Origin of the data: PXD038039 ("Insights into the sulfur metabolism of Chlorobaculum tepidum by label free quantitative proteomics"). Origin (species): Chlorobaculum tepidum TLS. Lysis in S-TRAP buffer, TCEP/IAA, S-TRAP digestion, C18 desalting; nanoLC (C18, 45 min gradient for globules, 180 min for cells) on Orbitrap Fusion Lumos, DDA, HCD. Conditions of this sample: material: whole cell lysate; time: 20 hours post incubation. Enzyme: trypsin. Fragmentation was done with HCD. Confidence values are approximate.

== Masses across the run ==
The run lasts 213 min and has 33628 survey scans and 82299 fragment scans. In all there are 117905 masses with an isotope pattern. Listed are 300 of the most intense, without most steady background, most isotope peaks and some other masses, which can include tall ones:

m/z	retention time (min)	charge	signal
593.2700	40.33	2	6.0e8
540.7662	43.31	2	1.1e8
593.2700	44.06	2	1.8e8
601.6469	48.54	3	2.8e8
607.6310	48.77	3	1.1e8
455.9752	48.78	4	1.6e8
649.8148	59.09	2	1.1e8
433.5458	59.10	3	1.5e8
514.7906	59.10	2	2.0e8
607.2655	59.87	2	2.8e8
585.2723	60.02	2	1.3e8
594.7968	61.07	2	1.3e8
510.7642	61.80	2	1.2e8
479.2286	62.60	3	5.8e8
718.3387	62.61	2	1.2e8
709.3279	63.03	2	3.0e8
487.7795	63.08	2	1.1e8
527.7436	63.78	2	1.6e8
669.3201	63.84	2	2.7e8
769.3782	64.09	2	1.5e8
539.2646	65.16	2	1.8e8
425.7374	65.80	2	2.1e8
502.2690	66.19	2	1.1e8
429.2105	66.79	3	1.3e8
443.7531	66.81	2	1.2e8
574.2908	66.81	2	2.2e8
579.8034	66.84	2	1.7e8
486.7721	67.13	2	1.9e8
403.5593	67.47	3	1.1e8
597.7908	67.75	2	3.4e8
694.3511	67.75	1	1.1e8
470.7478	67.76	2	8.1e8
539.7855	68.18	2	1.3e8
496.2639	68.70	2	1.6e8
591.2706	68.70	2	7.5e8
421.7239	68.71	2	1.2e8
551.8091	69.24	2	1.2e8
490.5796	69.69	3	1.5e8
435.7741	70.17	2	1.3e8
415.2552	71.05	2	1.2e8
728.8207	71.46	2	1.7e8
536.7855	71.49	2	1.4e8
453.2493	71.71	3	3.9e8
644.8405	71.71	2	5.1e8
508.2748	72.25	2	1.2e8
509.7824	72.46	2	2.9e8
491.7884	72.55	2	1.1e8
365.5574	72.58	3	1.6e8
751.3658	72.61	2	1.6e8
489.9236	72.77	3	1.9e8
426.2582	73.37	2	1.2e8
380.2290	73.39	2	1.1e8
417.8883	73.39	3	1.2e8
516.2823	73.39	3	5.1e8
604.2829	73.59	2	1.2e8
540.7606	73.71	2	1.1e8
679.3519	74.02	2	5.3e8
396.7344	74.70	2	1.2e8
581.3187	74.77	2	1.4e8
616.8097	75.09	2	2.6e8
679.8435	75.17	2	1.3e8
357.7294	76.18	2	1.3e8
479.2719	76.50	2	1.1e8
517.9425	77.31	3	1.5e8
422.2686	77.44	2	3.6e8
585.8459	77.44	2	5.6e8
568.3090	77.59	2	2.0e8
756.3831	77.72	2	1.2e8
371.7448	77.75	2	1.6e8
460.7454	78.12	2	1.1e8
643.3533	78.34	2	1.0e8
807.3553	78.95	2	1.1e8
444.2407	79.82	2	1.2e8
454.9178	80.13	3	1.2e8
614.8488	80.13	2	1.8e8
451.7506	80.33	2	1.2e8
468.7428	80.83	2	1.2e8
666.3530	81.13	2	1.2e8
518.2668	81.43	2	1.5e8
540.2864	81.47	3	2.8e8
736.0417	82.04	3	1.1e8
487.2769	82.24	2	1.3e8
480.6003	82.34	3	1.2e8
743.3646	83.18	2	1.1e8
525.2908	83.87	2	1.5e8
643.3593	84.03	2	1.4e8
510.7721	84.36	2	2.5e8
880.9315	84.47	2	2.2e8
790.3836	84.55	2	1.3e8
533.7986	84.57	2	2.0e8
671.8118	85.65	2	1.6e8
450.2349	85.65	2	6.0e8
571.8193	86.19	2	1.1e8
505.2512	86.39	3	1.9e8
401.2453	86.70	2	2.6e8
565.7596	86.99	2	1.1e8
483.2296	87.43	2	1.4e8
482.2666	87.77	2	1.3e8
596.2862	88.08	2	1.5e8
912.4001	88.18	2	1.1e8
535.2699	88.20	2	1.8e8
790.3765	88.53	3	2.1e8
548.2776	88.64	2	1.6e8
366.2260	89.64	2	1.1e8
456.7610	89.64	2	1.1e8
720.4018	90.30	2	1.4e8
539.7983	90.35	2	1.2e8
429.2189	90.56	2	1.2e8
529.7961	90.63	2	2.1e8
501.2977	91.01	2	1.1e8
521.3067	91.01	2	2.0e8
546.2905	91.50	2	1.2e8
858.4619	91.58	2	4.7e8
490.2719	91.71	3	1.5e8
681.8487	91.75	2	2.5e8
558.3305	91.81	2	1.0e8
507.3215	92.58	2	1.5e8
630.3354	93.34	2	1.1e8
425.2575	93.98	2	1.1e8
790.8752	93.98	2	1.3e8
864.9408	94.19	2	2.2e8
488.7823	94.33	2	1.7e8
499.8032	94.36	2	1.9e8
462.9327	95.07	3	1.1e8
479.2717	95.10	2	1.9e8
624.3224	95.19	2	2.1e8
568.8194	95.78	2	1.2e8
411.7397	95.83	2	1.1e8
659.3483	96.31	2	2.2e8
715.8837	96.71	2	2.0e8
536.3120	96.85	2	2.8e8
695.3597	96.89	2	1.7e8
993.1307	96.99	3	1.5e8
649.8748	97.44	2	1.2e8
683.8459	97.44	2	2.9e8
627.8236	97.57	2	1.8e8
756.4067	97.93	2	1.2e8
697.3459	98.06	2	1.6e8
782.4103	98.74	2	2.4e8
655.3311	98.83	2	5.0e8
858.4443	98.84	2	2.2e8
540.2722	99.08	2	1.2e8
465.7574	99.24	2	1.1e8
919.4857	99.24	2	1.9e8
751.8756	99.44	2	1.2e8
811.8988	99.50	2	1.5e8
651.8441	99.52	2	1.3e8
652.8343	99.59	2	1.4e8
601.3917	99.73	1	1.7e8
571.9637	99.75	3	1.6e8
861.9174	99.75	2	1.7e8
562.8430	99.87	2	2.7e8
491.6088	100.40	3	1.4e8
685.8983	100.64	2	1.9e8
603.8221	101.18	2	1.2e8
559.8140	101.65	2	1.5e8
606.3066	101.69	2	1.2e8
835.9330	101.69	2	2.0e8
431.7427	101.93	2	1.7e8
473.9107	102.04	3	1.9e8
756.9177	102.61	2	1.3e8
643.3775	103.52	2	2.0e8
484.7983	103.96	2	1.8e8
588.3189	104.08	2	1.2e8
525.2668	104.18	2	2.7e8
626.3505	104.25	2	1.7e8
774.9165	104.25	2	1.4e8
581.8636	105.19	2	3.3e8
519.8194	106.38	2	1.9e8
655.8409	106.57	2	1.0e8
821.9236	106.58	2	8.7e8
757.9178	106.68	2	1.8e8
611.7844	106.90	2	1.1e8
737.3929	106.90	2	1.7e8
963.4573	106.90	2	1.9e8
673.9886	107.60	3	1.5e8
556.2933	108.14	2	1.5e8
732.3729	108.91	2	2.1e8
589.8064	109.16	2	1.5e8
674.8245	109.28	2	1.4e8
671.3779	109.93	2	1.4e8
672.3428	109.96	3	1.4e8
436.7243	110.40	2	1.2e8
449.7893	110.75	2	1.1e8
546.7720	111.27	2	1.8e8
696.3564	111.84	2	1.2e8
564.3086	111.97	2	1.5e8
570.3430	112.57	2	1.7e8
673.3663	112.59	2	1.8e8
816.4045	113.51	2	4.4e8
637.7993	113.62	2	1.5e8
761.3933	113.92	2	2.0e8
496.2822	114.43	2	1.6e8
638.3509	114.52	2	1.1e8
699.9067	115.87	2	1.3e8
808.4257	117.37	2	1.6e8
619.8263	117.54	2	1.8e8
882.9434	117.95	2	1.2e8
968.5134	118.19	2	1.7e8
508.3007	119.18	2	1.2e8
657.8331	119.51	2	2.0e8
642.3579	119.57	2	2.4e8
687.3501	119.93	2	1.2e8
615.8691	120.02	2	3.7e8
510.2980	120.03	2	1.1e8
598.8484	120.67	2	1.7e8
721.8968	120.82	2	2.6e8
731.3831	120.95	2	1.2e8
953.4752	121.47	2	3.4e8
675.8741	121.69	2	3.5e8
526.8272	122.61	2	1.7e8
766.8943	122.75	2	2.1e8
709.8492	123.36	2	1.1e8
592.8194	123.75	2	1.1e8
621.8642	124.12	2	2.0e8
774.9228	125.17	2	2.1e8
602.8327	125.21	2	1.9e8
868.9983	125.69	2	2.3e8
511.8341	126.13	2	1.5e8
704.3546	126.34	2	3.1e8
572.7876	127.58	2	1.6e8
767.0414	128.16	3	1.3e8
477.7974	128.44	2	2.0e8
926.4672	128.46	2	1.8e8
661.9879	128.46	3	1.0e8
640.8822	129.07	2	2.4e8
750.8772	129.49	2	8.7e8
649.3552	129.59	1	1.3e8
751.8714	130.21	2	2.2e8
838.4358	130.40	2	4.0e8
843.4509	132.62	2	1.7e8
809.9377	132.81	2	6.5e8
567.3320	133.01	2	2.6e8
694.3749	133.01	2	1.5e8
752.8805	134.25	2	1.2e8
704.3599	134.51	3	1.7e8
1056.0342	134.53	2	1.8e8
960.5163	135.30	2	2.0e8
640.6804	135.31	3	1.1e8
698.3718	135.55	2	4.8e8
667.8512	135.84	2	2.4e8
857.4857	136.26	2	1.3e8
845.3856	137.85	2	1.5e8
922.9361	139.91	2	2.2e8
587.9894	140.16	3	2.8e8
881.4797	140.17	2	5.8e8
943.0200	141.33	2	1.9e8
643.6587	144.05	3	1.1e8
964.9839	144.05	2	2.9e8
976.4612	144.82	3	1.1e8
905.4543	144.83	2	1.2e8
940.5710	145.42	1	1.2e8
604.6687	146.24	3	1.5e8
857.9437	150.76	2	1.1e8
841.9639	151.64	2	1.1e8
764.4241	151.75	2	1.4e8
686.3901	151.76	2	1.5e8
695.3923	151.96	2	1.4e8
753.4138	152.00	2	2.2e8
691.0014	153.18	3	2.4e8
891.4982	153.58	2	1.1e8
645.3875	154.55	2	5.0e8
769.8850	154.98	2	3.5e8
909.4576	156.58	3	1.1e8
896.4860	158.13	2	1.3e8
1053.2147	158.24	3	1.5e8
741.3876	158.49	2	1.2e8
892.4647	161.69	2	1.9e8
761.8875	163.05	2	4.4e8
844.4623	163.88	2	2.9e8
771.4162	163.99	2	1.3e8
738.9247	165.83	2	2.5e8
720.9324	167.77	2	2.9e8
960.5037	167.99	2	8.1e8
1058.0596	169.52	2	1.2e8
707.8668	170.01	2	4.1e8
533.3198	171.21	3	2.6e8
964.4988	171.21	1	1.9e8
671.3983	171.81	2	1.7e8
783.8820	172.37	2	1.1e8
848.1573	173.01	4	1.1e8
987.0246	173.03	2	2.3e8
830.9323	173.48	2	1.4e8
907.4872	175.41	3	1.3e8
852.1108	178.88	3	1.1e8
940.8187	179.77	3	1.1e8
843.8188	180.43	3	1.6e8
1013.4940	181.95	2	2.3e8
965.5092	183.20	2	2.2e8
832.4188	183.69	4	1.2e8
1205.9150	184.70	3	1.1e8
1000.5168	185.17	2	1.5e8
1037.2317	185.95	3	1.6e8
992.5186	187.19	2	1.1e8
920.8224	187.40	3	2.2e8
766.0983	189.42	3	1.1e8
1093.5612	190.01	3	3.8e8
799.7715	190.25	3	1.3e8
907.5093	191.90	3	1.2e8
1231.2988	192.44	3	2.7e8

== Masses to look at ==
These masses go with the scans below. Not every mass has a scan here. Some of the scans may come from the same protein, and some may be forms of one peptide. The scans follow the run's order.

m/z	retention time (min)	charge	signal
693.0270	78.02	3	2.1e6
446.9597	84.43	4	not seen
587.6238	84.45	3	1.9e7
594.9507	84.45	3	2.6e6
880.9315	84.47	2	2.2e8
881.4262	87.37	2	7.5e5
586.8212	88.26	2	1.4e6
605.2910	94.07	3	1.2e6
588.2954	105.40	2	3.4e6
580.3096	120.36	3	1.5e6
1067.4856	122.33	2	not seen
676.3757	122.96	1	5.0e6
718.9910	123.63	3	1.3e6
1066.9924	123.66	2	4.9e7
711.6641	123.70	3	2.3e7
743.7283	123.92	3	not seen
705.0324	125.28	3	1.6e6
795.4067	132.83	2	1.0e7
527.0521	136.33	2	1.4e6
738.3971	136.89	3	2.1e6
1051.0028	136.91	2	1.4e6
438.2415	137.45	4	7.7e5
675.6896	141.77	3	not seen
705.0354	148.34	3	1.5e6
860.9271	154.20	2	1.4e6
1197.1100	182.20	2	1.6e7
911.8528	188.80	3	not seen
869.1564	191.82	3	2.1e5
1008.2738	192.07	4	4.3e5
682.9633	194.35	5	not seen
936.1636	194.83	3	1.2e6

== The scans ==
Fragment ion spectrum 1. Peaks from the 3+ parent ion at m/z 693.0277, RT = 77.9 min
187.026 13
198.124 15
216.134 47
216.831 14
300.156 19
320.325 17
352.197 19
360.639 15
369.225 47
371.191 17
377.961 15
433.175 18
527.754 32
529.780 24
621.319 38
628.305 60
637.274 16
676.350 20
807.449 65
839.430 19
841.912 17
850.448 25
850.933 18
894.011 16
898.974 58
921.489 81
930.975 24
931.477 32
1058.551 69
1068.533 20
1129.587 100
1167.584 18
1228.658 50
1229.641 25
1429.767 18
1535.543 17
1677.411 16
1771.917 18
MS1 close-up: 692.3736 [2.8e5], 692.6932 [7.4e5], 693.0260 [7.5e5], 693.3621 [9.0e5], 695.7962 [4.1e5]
Marked peaks: none
Putative IDs: no reliable match
Some peaks fit a peptide that may have been co-isolated: SKPSTM[+15.9949]SLVAHNLPNNPPR (3+), giving 216.13 -> b2 | 369.23 -> y3 | 807.45 -> y7 | 921.49 -> y8 | 1058.55 -> y9 | 1129.59 -> y10 | 1228.66 -> y11

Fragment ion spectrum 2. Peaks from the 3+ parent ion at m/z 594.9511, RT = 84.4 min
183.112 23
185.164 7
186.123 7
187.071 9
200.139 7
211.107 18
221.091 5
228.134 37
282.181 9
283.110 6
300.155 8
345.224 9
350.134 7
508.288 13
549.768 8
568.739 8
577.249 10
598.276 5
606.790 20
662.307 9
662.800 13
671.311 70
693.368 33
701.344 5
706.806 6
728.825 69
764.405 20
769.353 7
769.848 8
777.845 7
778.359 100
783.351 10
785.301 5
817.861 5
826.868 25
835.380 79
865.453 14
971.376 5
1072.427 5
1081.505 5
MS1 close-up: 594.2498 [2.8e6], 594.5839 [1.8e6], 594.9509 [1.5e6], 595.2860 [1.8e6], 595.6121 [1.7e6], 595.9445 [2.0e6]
Marked peaks: none
Putative IDs: no reliable match

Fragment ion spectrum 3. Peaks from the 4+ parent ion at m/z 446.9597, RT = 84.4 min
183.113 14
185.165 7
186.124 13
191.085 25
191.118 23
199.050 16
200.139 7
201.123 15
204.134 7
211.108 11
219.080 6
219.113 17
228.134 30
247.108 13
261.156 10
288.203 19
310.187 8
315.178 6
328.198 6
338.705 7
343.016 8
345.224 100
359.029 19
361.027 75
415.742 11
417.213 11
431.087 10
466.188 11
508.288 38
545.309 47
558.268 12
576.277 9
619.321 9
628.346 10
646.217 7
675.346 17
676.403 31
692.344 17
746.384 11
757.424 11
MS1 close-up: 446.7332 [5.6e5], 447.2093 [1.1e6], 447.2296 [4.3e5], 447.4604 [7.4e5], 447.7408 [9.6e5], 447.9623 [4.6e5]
Marked peaks: 288.20 -> y2 +IR | 345.22 -> y3 +G | 508.29 -> y4 +Y | 228.13 -> b2 +LN | 466.19 -> b4 +VD[+23.9581] | 328.20 -> y3-NH3 | 619.32 -> y5-NH3 | 211.11 -> b2-NH3 | 200.14 -> a2
Putative IDs: {"LNVDENPNTAGQYGIR, carrying an aluminium ion in place of three protons (+23.958 Da) at an undetermined site": 0.40}
Protein: Thioredoxin 2 (trx2, Q8KE49), if the peptide is right

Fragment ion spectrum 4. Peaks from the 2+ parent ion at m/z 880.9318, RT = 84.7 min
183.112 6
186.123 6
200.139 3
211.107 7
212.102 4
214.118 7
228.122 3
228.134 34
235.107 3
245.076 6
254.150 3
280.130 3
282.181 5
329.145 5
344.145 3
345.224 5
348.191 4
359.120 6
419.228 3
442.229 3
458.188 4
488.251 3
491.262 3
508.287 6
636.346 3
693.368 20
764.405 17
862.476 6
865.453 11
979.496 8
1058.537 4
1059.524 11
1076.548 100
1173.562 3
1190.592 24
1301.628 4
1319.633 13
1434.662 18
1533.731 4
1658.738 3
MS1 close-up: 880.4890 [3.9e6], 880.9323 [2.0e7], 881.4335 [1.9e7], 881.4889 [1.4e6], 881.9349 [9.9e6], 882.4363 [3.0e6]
Marked peaks: 345.22 -> y3 +GIR | 508.29 -> y4 +Y | 636.35 -> y5 +Q | 693.37 -> y6 +G | 764.41 -> y7 +A | 865.45 -> y8 +T | 979.50 -> y9 +N | 1076.55 -> y10 +P | 1190.59 -> y11 +N | 1319.63 -> y12 +E | 1434.66 -> y13 +D | 1533.73 -> y14 +V | 228.13 -> b2 +LN | 442.23 -> b4 +VD | 491.26 -> y4-NH3 | 1058.54 -> y10-H2O | 1059.52 -> y10-NH3 | 1173.56 -> y11-NH3 | 1301.63 -> y12-H2O | 211.11 -> b2-NH3 | 200.14 -> a2 | 186.12 -> internal NV-CO | 212.10 -> internal NP | 214.12 -> internal NV | 245.08 -> internal DE | 329.15 -> internal NVD | 344.15 -> internal VDE | 359.12 -> internal DEN | 458.19 -> internal NVDE
Putative IDs: {"LNVDENPNTAGQYGIR": 0.99}
Protein: Thioredoxin 2 (trx2, Q8KE49)

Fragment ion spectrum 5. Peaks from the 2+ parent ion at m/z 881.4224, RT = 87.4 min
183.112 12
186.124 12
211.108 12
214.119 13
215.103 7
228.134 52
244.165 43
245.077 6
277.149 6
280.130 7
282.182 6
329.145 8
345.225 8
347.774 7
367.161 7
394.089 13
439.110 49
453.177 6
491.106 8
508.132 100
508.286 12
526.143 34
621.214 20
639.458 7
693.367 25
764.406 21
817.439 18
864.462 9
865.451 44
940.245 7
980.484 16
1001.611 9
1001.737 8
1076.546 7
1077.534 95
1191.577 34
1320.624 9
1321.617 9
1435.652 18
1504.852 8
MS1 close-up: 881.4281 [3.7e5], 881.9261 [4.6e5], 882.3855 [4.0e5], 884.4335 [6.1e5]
Against scan 4, the neutral mass is about 0.98 Da heavier. Recurring here: that scan's b2, y3, y4, y6, y7 and y8. Moved by the same mass: scan 4's y9 to 980.48, y10 to 1077.53, y11 to 1191.58, y12 to 1320.62, y13 to 1435.65.
Marked peaks: 345.23 -> y3 +GIR | 508.29 -> y4 +Y | 693.37 -> y6 +GQ | 764.41 -> y7 +A | 865.45 -> y8 +T | 980.48 -> y9 +N[+0.9840] | 1077.53 -> y10 +P | 1191.58 -> y11 +N | 1320.62 -> y12 +E | 1435.65 -> y13 +D | 228.13 -> b2 +LN | 211.11 -> b2-NH3 | 186.12 -> internal NV-CO | 214.12 -> internal NV | 215.10 -> internal VD | 245.08 -> internal DE | 329.15 -> internal NVD | 1321.62 -> y12 isotope
Putative IDs: {"LNVDENPN[+0.9840]TAGQYGIR": 0.99}
Protein: Thioredoxin 2 (trx2, Q8KE49)

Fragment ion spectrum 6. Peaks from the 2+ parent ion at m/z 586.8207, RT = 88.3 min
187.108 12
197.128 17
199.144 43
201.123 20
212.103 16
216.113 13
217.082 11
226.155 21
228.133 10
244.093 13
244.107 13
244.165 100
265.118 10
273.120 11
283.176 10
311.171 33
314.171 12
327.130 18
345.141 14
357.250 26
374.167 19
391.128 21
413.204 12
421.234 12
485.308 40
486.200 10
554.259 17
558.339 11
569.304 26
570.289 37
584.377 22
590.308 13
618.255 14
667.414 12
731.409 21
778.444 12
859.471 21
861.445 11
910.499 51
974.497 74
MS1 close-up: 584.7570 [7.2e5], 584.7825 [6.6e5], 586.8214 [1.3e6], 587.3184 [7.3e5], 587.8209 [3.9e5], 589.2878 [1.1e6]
Marked peaks: 244.17 -> y2 +PK | 357.25 -> y3 +L | 485.31 -> y5 +GA | 584.38 -> y6 +V | 731.41 -> y7 +M[+15.9949] | 859.47 -> y8 +Q | 974.50 -> y9 +D | 199.14 -> b2 +VV | 314.17 -> b3 +D | 226.16 -> y2-H2O | 667.41 -> y7-CH4SO | 910.50 -> y9-CH4SO | 228.13 -> internal VGA | 244.09 -> internal DQ | 391.13 -> internal DQM[+15.9949]
Putative IDs: {"VVDQM[+15.9949]VGALPK": 0.99}
Protein: Thioredoxin 2 (trx2, Q8KE49)

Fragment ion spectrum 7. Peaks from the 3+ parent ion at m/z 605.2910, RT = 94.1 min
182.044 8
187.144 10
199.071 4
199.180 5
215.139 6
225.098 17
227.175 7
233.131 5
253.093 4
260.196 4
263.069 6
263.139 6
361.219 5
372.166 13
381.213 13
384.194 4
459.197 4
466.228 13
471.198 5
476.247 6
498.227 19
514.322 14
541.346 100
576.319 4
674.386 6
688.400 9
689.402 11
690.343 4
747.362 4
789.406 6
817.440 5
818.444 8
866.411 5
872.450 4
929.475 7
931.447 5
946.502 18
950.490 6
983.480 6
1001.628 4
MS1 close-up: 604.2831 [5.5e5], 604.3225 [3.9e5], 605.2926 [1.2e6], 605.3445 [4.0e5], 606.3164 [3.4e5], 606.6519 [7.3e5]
Marked peaks: 690.34 -> y7 | 747.36 -> y8 +G
Putative IDs: {"TPFTM[+15.9949]ALTSTGAANSEAK": 0.60}
Protein: Molybdenum ABC transporter, periplasmic molybdenum-binding protein (modA-2, Q8KC81), if the peptide is right
Probably co-isolated: DM[+15.9949]QELVDSVR (2+), giving 263.07 -> b2 | 361.22 -> y3 | 476.25 -> y4 | 688.40 -> y6 | 817.44 -> y7

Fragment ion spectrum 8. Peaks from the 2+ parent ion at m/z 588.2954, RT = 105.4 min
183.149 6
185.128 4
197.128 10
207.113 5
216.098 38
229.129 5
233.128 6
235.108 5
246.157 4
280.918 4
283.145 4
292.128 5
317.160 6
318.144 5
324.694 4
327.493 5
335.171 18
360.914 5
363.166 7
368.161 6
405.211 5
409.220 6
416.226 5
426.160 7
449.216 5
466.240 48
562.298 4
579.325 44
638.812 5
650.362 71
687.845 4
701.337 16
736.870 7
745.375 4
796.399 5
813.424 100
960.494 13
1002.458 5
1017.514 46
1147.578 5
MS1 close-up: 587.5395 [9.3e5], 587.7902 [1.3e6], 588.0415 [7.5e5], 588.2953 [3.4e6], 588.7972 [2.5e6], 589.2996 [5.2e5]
Marked peaks: 246.16 -> y2 +AR | 409.22 -> y3 +Y | 466.24 -> y4 +G | 579.33 -> y5 +L | 650.36 -> y6 +A | 813.42 -> y7 +Y | 960.49 -> y8 +F | 1017.51 -> y9 +G | 216.10 -> b3 +SAG | 363.17 -> b4 +F | 229.13 -> y2-NH3 | 449.22 -> y4-NH3 | 562.30 -> y5-NH3 | 796.40 -> y7-NH3 | 335.17 -> a4 | 185.13 -> internal AL | 207.11 -> internal YA-CO | 235.11 -> internal YA | 292.13 -> internal GYA | 368.16 -> internal GFY | 405.21 -> internal YALG
Putative IDs: {"SAGFYALGYAR": 0.99}
Protein: 2-succinyl-5-enolpyruvyl-6-hydroxy-3-cyclohexene-1-carboxylate synthase (menD, Q8KBE8)

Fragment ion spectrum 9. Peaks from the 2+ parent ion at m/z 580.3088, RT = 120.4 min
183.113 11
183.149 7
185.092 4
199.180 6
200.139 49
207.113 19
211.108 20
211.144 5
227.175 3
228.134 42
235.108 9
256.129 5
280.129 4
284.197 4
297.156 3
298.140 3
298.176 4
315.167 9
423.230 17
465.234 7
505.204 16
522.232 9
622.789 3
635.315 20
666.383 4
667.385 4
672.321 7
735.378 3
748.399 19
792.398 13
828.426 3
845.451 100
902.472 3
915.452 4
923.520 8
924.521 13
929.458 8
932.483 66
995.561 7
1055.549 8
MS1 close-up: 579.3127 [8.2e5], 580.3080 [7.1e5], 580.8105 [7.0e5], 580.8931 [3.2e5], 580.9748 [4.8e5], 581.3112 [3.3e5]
Marked peaks: none
Putative IDs: not identified

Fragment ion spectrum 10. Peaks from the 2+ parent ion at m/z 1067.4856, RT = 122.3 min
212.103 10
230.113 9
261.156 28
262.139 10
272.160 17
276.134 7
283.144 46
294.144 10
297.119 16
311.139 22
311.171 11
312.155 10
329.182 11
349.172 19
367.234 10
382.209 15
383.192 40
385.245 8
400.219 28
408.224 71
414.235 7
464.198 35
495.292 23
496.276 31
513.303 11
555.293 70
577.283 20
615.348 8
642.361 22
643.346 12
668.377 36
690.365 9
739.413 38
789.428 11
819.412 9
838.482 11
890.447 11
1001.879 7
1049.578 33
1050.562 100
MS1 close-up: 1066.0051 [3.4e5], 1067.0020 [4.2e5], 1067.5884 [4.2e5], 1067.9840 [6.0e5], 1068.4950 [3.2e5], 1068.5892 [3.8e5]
Marked peaks: 262.14 -> y2 +DK | 349.17 -> y3 +S | 464.20 -> y4 +N[+0.9840] | 577.28 -> y5 +L | 690.37 -> y6 +I | 819.41 -> y7 +E | 890.45 -> y8 +A | 311.14 -> b2 +YF | 283.14 -> a2
Putative IDs: {"YFEATDQNFQAEILN[+0.9840]SDK": 0.90}
Protein: Thioredoxin 2 (trx2, Q8KE49)

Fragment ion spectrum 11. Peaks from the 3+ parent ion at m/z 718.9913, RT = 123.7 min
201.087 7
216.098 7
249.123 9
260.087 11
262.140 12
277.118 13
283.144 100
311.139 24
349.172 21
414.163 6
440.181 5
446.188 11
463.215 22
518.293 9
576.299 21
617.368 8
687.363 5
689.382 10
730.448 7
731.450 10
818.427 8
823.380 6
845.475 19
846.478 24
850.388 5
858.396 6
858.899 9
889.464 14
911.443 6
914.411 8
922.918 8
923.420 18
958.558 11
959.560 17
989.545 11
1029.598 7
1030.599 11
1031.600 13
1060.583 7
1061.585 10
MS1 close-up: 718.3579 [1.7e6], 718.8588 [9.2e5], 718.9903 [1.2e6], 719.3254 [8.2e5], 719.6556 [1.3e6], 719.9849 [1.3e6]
Marked peaks: 262.14 -> y2 +DK | 349.17 -> y3 +S | 463.22 -> y4 +N | 576.30 -> y5 +L | 689.38 -> y6 +I | 911.44 -> y8 +AE[+21.9819] | 858.40 -> y15^2+ | 922.92 -> y16^2+ +E | 311.14 -> b2 +YF | 440.18 -> b3 +E | 446.19 -> y4-NH3 | 823.38 -> y7-NH3 | 914.41 -> y16-NH3^2+ | 283.14 -> a2 | 201.09 -> internal EA | 249.12 -> internal FE-CO | 277.12 -> internal FE | 858.90 -> y15^2+ isotope | 923.42 -> y16^2+ isotope
Putative IDs: {"YFEATDQNFQAEILNSDK and a sodium ion in place of a proton (+21.982 Da), position not fixed by the fragments": 0.40}
Protein: Thioredoxin 2 (trx2, Q8KE49), if the peptide is right

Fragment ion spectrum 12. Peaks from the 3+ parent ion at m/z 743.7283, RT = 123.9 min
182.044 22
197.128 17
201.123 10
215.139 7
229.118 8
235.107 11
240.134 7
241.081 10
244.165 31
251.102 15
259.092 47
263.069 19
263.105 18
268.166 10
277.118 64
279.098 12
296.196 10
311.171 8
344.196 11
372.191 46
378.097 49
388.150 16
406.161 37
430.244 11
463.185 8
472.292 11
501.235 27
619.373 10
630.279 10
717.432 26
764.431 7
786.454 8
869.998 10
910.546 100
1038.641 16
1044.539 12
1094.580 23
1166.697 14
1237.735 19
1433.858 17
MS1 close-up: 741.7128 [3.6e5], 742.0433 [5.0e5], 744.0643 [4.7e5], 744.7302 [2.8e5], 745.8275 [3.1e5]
Marked peaks: 910.55 -> y8 | 1038.64 -> y9 +K | 1166.70 -> y10 +Q | 1237.74 -> y11 +A | 619.37 -> y11^2+ | 1433.86 -> y13 +PV | 717.43 -> y13^2+ | 870.00 -> y16^2+ +YAA | 263.07 -> b2 +DM[+15.9949] | 378.10 -> b3 +D | 240.13 -> internal AAP | 268.17 -> internal APV
Putative IDs: {"DM[+15.9949]DLYAAPVAQKPLQVALNR": 0.90}
Protein: 2-succinyl-5-enolpyruvyl-6-hydroxy-3-cyclohexene-1-carboxylate synthase (menD, Q8KBE8)

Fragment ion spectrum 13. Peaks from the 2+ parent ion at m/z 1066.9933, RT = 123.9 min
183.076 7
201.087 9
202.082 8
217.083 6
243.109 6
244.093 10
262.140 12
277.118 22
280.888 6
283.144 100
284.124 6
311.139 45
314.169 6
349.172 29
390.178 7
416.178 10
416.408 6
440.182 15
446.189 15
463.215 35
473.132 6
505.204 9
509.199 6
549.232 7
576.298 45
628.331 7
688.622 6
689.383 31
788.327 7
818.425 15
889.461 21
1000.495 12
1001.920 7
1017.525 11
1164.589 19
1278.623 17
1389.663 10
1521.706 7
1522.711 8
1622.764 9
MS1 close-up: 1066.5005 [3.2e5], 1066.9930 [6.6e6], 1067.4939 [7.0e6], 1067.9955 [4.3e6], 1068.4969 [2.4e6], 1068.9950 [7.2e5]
Relative to scan 10, the neutral mass is about 0.98 Da lighter. Shared peaks include that scan's b2, y2 and y3. Shifted by that mass: scan 10's y4 to 463.22, y5 to 576.30, y6 to 689.38, y7 to 818.43, y8 to 889.46.
Marked peaks: 262.14 -> y2 +DK | 349.17 -> y3 +S | 463.22 -> y4 +N | 576.30 -> y5 +L | 689.38 -> y6 +I | 818.43 -> y7 +E | 889.46 -> y8 +A | 1017.53 -> y9 +Q | 1164.59 -> y10 +F | 1278.62 -> y11 +N | 1521.71 -> y13 +DQ | 1622.76 -> y14 +T | 311.14 -> b2 +YF | 440.18 -> b3 +E | 446.19 -> y4-NH3 | 1000.50 -> y9-NH3 | 1389.66 -> y12-NH3 | 283.14 -> a2 | 183.08 -> internal EA-H2O | 201.09 -> internal EA | 202.08 -> internal NS | 217.08 -> internal TD | 243.11 -> internal QN | 244.09 -> internal DQ | 277.12 -> internal FE | 314.17 -> internal AEI | 390.18 -> internal QNF | 416.18 -> internal ATDQ | 505.20 -> internal DQNF | 1522.71 -> y13 isotope
Putative IDs: {"YFEATDQNFQAEILNSDK": 0.99}
Protein: Thioredoxin 2 (trx2, Q8KE49)

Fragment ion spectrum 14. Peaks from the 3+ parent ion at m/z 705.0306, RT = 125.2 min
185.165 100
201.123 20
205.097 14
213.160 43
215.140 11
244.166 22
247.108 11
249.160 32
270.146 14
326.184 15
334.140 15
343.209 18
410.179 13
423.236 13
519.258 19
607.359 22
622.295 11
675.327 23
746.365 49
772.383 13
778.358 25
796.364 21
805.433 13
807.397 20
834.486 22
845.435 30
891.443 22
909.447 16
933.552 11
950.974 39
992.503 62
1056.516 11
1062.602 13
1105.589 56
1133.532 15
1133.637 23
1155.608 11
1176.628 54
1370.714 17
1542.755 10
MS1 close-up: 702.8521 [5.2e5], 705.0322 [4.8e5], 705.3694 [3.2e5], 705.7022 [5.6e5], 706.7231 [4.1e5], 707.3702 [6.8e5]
Marked peaks: 343.21 -> y3 +PAR | 675.33 -> y6 +NSM | 746.37 -> y7 +A | 845.44 -> y8 +V | 992.50 -> y9 +F | 1105.59 -> y10 +L | 1176.63 -> y11 +A | 1370.71 -> y13 +GH | 1542.76 -> y15 +GD | 807.40 -> y16^2+ +A | 950.97 -> y19^2+ +SSL | 213.16 -> b2 +IV | 326.18 -> y3-NH3 | 185.17 -> a2 | 201.12 -> internal SL
Putative IDs: {"IVSSLAGDGHALFVANSMPAR": 0.99}
Protein: 2-succinyl-5-enolpyruvyl-6-hydroxy-3-cyclohexene-1-carboxylate synthase (menD, Q8KBE8)
Probably co-isolated: FGDSATDTGKAEVQVALFTR (3+), giving 205.10 -> b2 | 423.24 -> y3 | 607.36 -> y5 | 834.49 -> y7 | 933.55 -> y8 | 1062.60 -> y9 | 1133.64 -> y10

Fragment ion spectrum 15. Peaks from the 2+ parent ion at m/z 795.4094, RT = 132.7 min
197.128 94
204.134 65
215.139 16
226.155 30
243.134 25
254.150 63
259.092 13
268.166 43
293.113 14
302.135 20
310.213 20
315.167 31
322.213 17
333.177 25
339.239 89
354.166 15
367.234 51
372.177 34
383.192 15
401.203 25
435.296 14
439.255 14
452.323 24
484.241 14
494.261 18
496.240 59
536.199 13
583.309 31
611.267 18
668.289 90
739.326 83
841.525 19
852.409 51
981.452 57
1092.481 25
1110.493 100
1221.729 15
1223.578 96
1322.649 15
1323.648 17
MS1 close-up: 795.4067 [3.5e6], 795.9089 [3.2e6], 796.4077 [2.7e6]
Marked peaks: 204.13 -> y2 +GK | 333.18 -> y3 +E | 496.24 -> y4 +Y | 611.27 -> y5 +D | 668.29 -> y6 +G | 739.33 -> y7 +A | 852.41 -> y8 +L | 981.45 -> y9 +E | 1110.49 -> y10 +E | 1223.58 -> y11 +I | 1322.65 -> y12 +V | 268.17 -> b3 +LGP | 367.23 -> b4 +V | 315.17 -> y3-H2O | 1092.48 -> y10-H2O | 339.24 -> a4 | 197.13 -> internal PV | 215.14 -> internal IE-CO | 243.13 -> internal IE | 254.15 -> internal GPV | 259.09 -> internal EE | 293.11 -> internal YE | 310.21 -> internal PVI | 354.17 -> internal IEE-H2O | 372.18 -> internal IEE | 439.26 -> internal PVIE | 1323.65 -> y12 isotope
Putative IDs: {"LGPVIEELAGDYEGK": 0.99}
Protein: Thioredoxin 2 (trx2, Q8KE49)

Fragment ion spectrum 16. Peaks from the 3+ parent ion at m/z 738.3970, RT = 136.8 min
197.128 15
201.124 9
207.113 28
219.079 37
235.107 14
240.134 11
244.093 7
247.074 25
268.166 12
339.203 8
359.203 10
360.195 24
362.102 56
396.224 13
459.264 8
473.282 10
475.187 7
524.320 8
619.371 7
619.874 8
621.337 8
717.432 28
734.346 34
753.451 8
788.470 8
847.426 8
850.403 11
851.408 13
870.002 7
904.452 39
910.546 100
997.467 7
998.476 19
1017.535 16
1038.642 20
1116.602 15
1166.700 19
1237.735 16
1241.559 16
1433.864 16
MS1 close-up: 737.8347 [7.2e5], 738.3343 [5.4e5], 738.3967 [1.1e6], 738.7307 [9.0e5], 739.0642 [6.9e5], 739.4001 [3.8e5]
Compared with scan 12, the neutral mass is about 15.99 Da lighter. Recurring here: scan 12's y8, y9, y10, y11, y11^2+, y13, y13^2+ and y16^2+. Shifted by that mass: scan 12's b2 to 247.07, b3 to 362.10.
Marked peaks: 473.28 -> y4 | 910.55 -> y8 | 1038.64 -> y9 +K | 1166.70 -> y10 +Q | 1237.74 -> y11 +A | 619.37 -> y11^2+ | 1433.86 -> y13 +PV | 717.43 -> y13^2+ | 788.47 -> y15^2+ +AA | 870.00 -> y16^2+ +Y | 247.07 -> b2 +DM | 362.10 -> b3 +D | 475.19 -> b4 +L | 219.08 -> a2 | 197.13 -> internal PV | 207.11 -> internal YA-CO | 235.11 -> internal YA | 240.13 -> internal AAP | 268.17 -> internal APV | 339.20 -> internal PLQ | 396.22 -> internal PVAQ | 524.32 -> internal PVAQK | 619.87 -> y11^2+ isotope
Putative IDs: {"DMDLYAAPVAQKPLQVALNR": 0.99}
Protein: 2-succinyl-5-enolpyruvyl-6-hydroxy-3-cyclohexene-1-carboxylate synthase (menD, Q8KBE8)
Probably co-isolated: VLM[+15.9949]VLGIPYDSPR (2+), giving 359.20 -> y3 | 360.20 -> b3 | 459.26 -> b4 | 734.35 -> y6 | 847.43 -> y7 | 904.45 -> y8 | 1017.54 -> y9 | 1116.60 -> y10

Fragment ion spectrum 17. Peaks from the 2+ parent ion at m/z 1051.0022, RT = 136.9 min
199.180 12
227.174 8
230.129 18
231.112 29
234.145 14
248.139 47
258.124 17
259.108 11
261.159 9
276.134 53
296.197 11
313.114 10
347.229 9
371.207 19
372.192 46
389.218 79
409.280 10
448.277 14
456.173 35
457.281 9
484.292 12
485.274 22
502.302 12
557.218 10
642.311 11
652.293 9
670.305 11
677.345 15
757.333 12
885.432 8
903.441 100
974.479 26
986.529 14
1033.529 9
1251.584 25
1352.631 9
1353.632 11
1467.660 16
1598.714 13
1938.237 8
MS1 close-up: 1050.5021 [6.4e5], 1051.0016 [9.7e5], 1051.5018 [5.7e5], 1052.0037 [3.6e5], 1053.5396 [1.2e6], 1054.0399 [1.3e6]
Marked peaks: none
Putative IDs: unidentified
Some peaks fit a peptide that may have been co-isolated: QFLLMDTGGYAPENDTLSK (2+), giving 234.15 -> y2 | 276.13 -> b2 | 347.23 -> y3 | 389.22 -> b3 | 448.28 -> y4 | 502.30 -> b4 | 677.35 -> y6 | 903.44 -> y8 | 974.48 -> y9 | 1251.58 -> y12 | 1352.63 -> y13 | 1467.66 -> y14

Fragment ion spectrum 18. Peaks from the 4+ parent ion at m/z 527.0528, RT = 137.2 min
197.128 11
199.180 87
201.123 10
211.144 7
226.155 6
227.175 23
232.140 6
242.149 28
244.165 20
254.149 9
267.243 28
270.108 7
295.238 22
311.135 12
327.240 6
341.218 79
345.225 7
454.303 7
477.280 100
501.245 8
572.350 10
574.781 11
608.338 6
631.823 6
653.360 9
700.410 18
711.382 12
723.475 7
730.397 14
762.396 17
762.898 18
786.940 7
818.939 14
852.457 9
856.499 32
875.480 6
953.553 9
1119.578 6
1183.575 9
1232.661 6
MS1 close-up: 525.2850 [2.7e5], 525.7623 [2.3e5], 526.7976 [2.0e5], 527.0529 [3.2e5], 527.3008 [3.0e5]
Marked peaks: none
Putative IDs: no confident match

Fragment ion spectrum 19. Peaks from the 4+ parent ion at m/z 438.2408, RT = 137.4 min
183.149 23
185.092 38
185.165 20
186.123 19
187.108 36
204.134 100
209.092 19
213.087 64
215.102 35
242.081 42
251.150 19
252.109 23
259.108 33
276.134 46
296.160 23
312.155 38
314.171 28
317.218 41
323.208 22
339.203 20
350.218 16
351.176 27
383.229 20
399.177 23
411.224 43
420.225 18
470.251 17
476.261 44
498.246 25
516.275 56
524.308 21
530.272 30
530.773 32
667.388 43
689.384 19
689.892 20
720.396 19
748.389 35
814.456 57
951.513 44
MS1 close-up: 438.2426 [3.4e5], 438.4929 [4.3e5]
Marked peaks: 204.13 -> y2 +GK | 317.22 -> y3 +I | 667.39 -> y7 | 814.46 -> y8 +F | 951.51 -> y9 +H | 476.26 -> y9^2+ | 689.38 -> y13^2+ | 276.13 -> b2 +FQ | 516.28 -> b14^3+ | 186.12 -> y2-H2O | 187.11 -> y2-NH3 | 259.11 -> b2-NH3 | 252.11 -> internal GGH | 312.16 -> internal PDV | 314.17 -> internal DVV | 350.22 -> internal VIH | 351.18 -> internal GGHV | 399.18 -> internal HFGG | 411.22 -> internal PDVV | 524.31 -> internal PDVVI | 689.89 -> y13^2+ isotope
Putative IDs: {"FQPDVVIHFGGHVIGK": 0.90}
Protein: 2-succinyl-5-enolpyruvyl-6-hydroxy-3-cyclohexene-1-carboxylate synthase (menD, Q8KBE8)

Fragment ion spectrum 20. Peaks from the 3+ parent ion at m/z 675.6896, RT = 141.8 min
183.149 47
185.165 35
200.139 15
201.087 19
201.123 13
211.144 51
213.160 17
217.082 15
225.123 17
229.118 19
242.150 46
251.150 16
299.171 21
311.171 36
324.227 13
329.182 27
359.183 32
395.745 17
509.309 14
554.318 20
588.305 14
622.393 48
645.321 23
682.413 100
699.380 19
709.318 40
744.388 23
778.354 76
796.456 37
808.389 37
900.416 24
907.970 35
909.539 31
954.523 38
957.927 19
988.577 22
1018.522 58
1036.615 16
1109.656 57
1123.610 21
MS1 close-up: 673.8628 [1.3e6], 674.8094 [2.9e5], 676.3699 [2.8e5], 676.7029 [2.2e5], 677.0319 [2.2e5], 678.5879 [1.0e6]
Marked peaks: none
Putative IDs: no confident match

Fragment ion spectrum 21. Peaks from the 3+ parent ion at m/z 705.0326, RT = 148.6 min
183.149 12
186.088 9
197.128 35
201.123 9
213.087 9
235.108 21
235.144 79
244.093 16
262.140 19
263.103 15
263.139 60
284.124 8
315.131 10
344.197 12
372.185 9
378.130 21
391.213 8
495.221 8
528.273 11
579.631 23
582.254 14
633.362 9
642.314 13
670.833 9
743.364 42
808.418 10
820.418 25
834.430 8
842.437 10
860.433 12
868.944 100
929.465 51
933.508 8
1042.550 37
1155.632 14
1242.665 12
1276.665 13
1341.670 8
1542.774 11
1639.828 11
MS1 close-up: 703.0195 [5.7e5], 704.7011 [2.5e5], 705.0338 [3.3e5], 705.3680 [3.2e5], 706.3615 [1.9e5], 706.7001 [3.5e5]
Marked peaks: 743.36 -> y14^2+ | 1542.77 -> y15 +G | 1639.83 -> b17 | 820.42 -> b17^2+
Putative IDs: {"IVSSLAGDGHALFVANSMPAR": 0.45}
Protein: 2-succinyl-5-enolpyruvyl-6-hydroxy-3-cyclohexene-1-carboxylate synthase (menD, Q8KBE8), if the peptide is right

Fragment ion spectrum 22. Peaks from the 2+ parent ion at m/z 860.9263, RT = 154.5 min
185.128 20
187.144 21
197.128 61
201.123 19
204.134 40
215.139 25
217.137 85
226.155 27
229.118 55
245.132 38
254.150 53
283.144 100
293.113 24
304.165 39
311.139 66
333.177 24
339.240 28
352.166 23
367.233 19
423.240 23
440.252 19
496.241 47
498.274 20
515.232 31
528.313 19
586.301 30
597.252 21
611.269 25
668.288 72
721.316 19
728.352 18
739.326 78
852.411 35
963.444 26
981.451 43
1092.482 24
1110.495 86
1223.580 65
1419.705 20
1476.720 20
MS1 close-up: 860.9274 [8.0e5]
Compared with scan 15, this peptide measures about 131.03 Da heavier. Shared peaks include that scan's y4, y5, y6, y7, y8, y9, y10 and y11. Moved by the same mass: that scan's b4 to 498.27 (b5 here).
Marked peaks: 204.13 -> y2 +GK | 333.18 -> y3 +E | 496.24 -> y4 +Y | 611.27 -> y5 +D | 668.29 -> y6 +G | 739.33 -> y7 +A | 852.41 -> y8 +L | 981.45 -> y9 +E | 1110.50 -> y10 +E | 1223.58 -> y11 +I | 1419.71 -> y13 +PV | 1476.72 -> y14 +G | 245.13 -> b2 +ML | 498.27 -> b5 +GPV | 721.32 -> y7-H2O | 963.44 -> y9-H2O | 1092.48 -> y10-H2O | 217.14 -> a2 | 185.13 -> internal LA | 197.13 -> internal PV | 254.15 -> internal GPV | 293.11 -> internal YE | 367.23 -> internal LGPV
Putative IDs: {"MLGPVIEELAGDYEGK": 0.99}
Protein: Thioredoxin 2 (trx2, Q8KE49)

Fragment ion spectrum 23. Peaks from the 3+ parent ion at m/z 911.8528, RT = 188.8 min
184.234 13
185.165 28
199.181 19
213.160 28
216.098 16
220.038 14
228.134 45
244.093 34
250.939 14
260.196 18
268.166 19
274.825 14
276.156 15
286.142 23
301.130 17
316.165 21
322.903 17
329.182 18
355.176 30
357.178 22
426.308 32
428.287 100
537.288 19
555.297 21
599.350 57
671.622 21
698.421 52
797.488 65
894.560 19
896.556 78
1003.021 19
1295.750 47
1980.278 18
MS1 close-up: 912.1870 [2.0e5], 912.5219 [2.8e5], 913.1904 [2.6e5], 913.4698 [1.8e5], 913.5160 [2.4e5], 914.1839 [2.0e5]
Marked peaks: 260.20 -> y2 +LK | 428.29 -> y4 +PA | 599.35 -> y6 +GN | 698.42 -> y7 +V | 797.49 -> y8 +V | 896.56 -> y9 +V | 426.31 -> b4 | 1295.75 -> b12 | 185.17 -> internal IV-CO | 213.16 -> internal IV | 216.10 -> internal NE-CO | 244.09 -> internal NE | 301.13 -> internal WN | 316.17 -> internal PFA | 355.18 -> internal PAW | 357.18 -> internal NEI
Putative IDs: {"KLLAPAWISPFAWNEIVVVGNPALK": 0.90}
Protein: Molybdenum ABC transporter, periplasmic molybdenum-binding protein (modA-2, Q8KC81)

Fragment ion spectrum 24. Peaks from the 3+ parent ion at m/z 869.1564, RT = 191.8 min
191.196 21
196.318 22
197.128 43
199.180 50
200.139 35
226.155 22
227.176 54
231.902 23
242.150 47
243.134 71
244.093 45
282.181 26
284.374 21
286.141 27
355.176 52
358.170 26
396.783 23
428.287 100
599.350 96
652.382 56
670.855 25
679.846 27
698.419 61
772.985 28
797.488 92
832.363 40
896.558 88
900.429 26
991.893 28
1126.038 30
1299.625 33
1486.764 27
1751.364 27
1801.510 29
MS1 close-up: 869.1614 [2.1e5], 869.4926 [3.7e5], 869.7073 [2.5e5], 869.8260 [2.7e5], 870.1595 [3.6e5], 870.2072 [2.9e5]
Against scan 23, this peptide measures about 128.09 Da lighter. The peaks in common include scan 23's y4, y6, y7, y8 and y9.
Marked peaks: 428.29 -> y4 | 599.35 -> y6 +GN | 698.42 -> y7 +V | 797.49 -> y8 +V | 896.56 -> y9 +V | 227.18 -> b2 +LL | 652.38 -> b6 | 199.18 -> a2 | 243.13 -> internal EI | 244.09 -> internal NE | 282.18 -> internal LAP | 355.18 -> internal PAW
Putative IDs: {"LLAPAWISPFAWNEIVVVGNPALK": 0.90}
Protein: Molybdenum ABC transporter, periplasmic molybdenum-binding protein (modA-2, Q8KC81)

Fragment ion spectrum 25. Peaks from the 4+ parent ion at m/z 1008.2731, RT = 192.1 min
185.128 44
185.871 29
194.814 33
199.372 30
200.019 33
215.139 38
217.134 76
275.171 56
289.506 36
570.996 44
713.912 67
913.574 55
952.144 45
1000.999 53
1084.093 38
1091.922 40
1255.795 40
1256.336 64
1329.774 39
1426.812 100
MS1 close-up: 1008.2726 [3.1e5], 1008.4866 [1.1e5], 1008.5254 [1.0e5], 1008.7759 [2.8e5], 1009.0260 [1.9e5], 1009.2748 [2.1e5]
Marked peaks: none
Putative IDs: unassigned

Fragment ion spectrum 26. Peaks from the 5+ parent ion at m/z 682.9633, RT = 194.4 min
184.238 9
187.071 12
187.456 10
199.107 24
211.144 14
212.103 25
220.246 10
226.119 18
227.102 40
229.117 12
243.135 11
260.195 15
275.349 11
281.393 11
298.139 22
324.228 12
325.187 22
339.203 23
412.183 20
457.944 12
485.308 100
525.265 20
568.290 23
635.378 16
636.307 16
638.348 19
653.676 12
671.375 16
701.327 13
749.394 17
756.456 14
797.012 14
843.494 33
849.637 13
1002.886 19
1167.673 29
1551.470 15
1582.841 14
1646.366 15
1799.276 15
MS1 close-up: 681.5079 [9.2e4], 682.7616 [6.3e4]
Marked peaks: none
Putative IDs: unknown

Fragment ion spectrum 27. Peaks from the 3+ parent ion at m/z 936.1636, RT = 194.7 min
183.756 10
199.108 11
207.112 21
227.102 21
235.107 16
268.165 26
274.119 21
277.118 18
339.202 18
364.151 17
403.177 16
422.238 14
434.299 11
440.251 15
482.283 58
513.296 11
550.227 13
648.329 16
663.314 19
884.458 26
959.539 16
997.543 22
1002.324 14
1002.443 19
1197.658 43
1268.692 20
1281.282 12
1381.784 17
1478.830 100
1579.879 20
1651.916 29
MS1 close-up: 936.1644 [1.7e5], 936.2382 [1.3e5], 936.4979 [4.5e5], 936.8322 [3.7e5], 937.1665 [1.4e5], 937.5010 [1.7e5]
Marked peaks: 482.28 -> y4 | 884.46 -> y8 | 997.54 -> y9 +L | 1197.66 -> y11 +SL | 1268.69 -> y12 +A | 1381.78 -> y13 +L | 1478.83 -> y14 +P | 1579.88 -> y15 +T | 959.54 -> y19^2+ | 274.12 -> b2 +WS | 550.23 -> b4 +FE | 663.31 -> b5 +L | 403.18 -> b3-H2O | 199.11 -> internal TP | 207.11 -> internal SF-CO | 227.10 -> internal PE | 235.11 -> internal SF | 268.17 -> internal PGI | 277.12 -> internal FE | 339.20 -> internal PGIA | 364.15 -> internal SFE | 440.25 -> internal PGIAT
Putative IDs: {"WSFELPEPGIATPLASLLSTVDHAVR": 0.90}
Protein: 2-succinyl-5-enolpyruvyl-6-hydroxy-3-cyclohexene-1-carboxylate synthase (menD, Q8KBE8)

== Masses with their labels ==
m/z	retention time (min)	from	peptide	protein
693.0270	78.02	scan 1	unknown	-
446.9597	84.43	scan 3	LNVDENPNTAGQYGIR with an aluminium ion in place of three protons (+23.958 Da) (unlocalised) (only a guess)	trx2, if the peptide is right
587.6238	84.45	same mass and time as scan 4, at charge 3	LNVDENPNTAGQYGIR	trx2
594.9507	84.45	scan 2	unknown	-
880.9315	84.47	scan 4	LNVDENPNTAGQYGIR	trx2
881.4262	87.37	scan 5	LNVDENPN[+0.9840]TAGQYGIR	trx2
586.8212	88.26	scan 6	VVDQM[+15.9949]VGALPK	trx2
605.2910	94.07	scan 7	TPFTM[+15.9949]ALTSTGAANSEAK (uncertain)	modA-2, if the peptide is right
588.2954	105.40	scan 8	SAGFYALGYAR	menD
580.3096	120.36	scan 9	unknown	-
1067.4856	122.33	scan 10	YFEATDQNFQAEILN[+0.9840]SDK	trx2
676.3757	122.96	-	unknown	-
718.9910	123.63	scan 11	YFEATDQNFQAEILNSDK with a sodium ion in place of a proton (+21.982 Da) (unlocalised) (only a guess)	trx2, if the peptide is right
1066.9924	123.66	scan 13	YFEATDQNFQAEILNSDK	trx2
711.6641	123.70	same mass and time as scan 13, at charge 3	YFEATDQNFQAEILNSDK	trx2
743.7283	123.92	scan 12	DM[+15.9949]DLYAAPVAQKPLQVALNR	menD
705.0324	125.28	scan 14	IVSSLAGDGHALFVANSMPAR	menD
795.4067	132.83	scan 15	LGPVIEELAGDYEGK	trx2
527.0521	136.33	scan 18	unknown	-
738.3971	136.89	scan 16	DMDLYAAPVAQKPLQVALNR	menD
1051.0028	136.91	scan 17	unknown	-
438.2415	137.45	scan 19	FQPDVVIHFGGHVIGK	menD
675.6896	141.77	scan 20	unknown	-
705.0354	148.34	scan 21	IVSSLAGDGHALFVANSMPAR (only a guess)	menD, if the peptide is right
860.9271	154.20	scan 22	MLGPVIEELAGDYEGK	trx2
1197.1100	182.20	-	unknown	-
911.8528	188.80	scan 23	KLLAPAWISPFAWNEIVVVGNPALK	modA-2
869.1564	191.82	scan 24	LLAPAWISPFAWNEIVVVGNPALK	modA-2
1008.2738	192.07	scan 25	unknown	-
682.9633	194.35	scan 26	unknown	-
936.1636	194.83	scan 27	WSFELPEPGIATPLASLLSTVDHAVR	menD

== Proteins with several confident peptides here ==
- Scans 4, 5, 6, 10, 13, 15 and 22: 5 peptides of Thioredoxin 2 (trx2, Q8KE49). These scans cover residues 5-22, 38-53, 59-74 and 87-97 of its 109 residues. Scans 3 and 11 may belong here too.
- Scans 8, 12, 14, 16, 19 and 27: 5 peptides of 2-succinyl-5-enolpyruvyl-6-hydroxy-3-cyclohexene-1-carboxylate synthase (menD, Q8KBE8). These scans cover residues 57-67, 132-157, 287-302 and 389-429 of its 582 residues. Scan 21 may belong here too.
- Scans 23 and 24: 2 peptides of Molybdenum ABC transporter, periplasmic molybdenum-binding protein (modA-2, Q8KC81). These scans cover residues 92-116 of its 248 residues. Scan 7 may belong here too.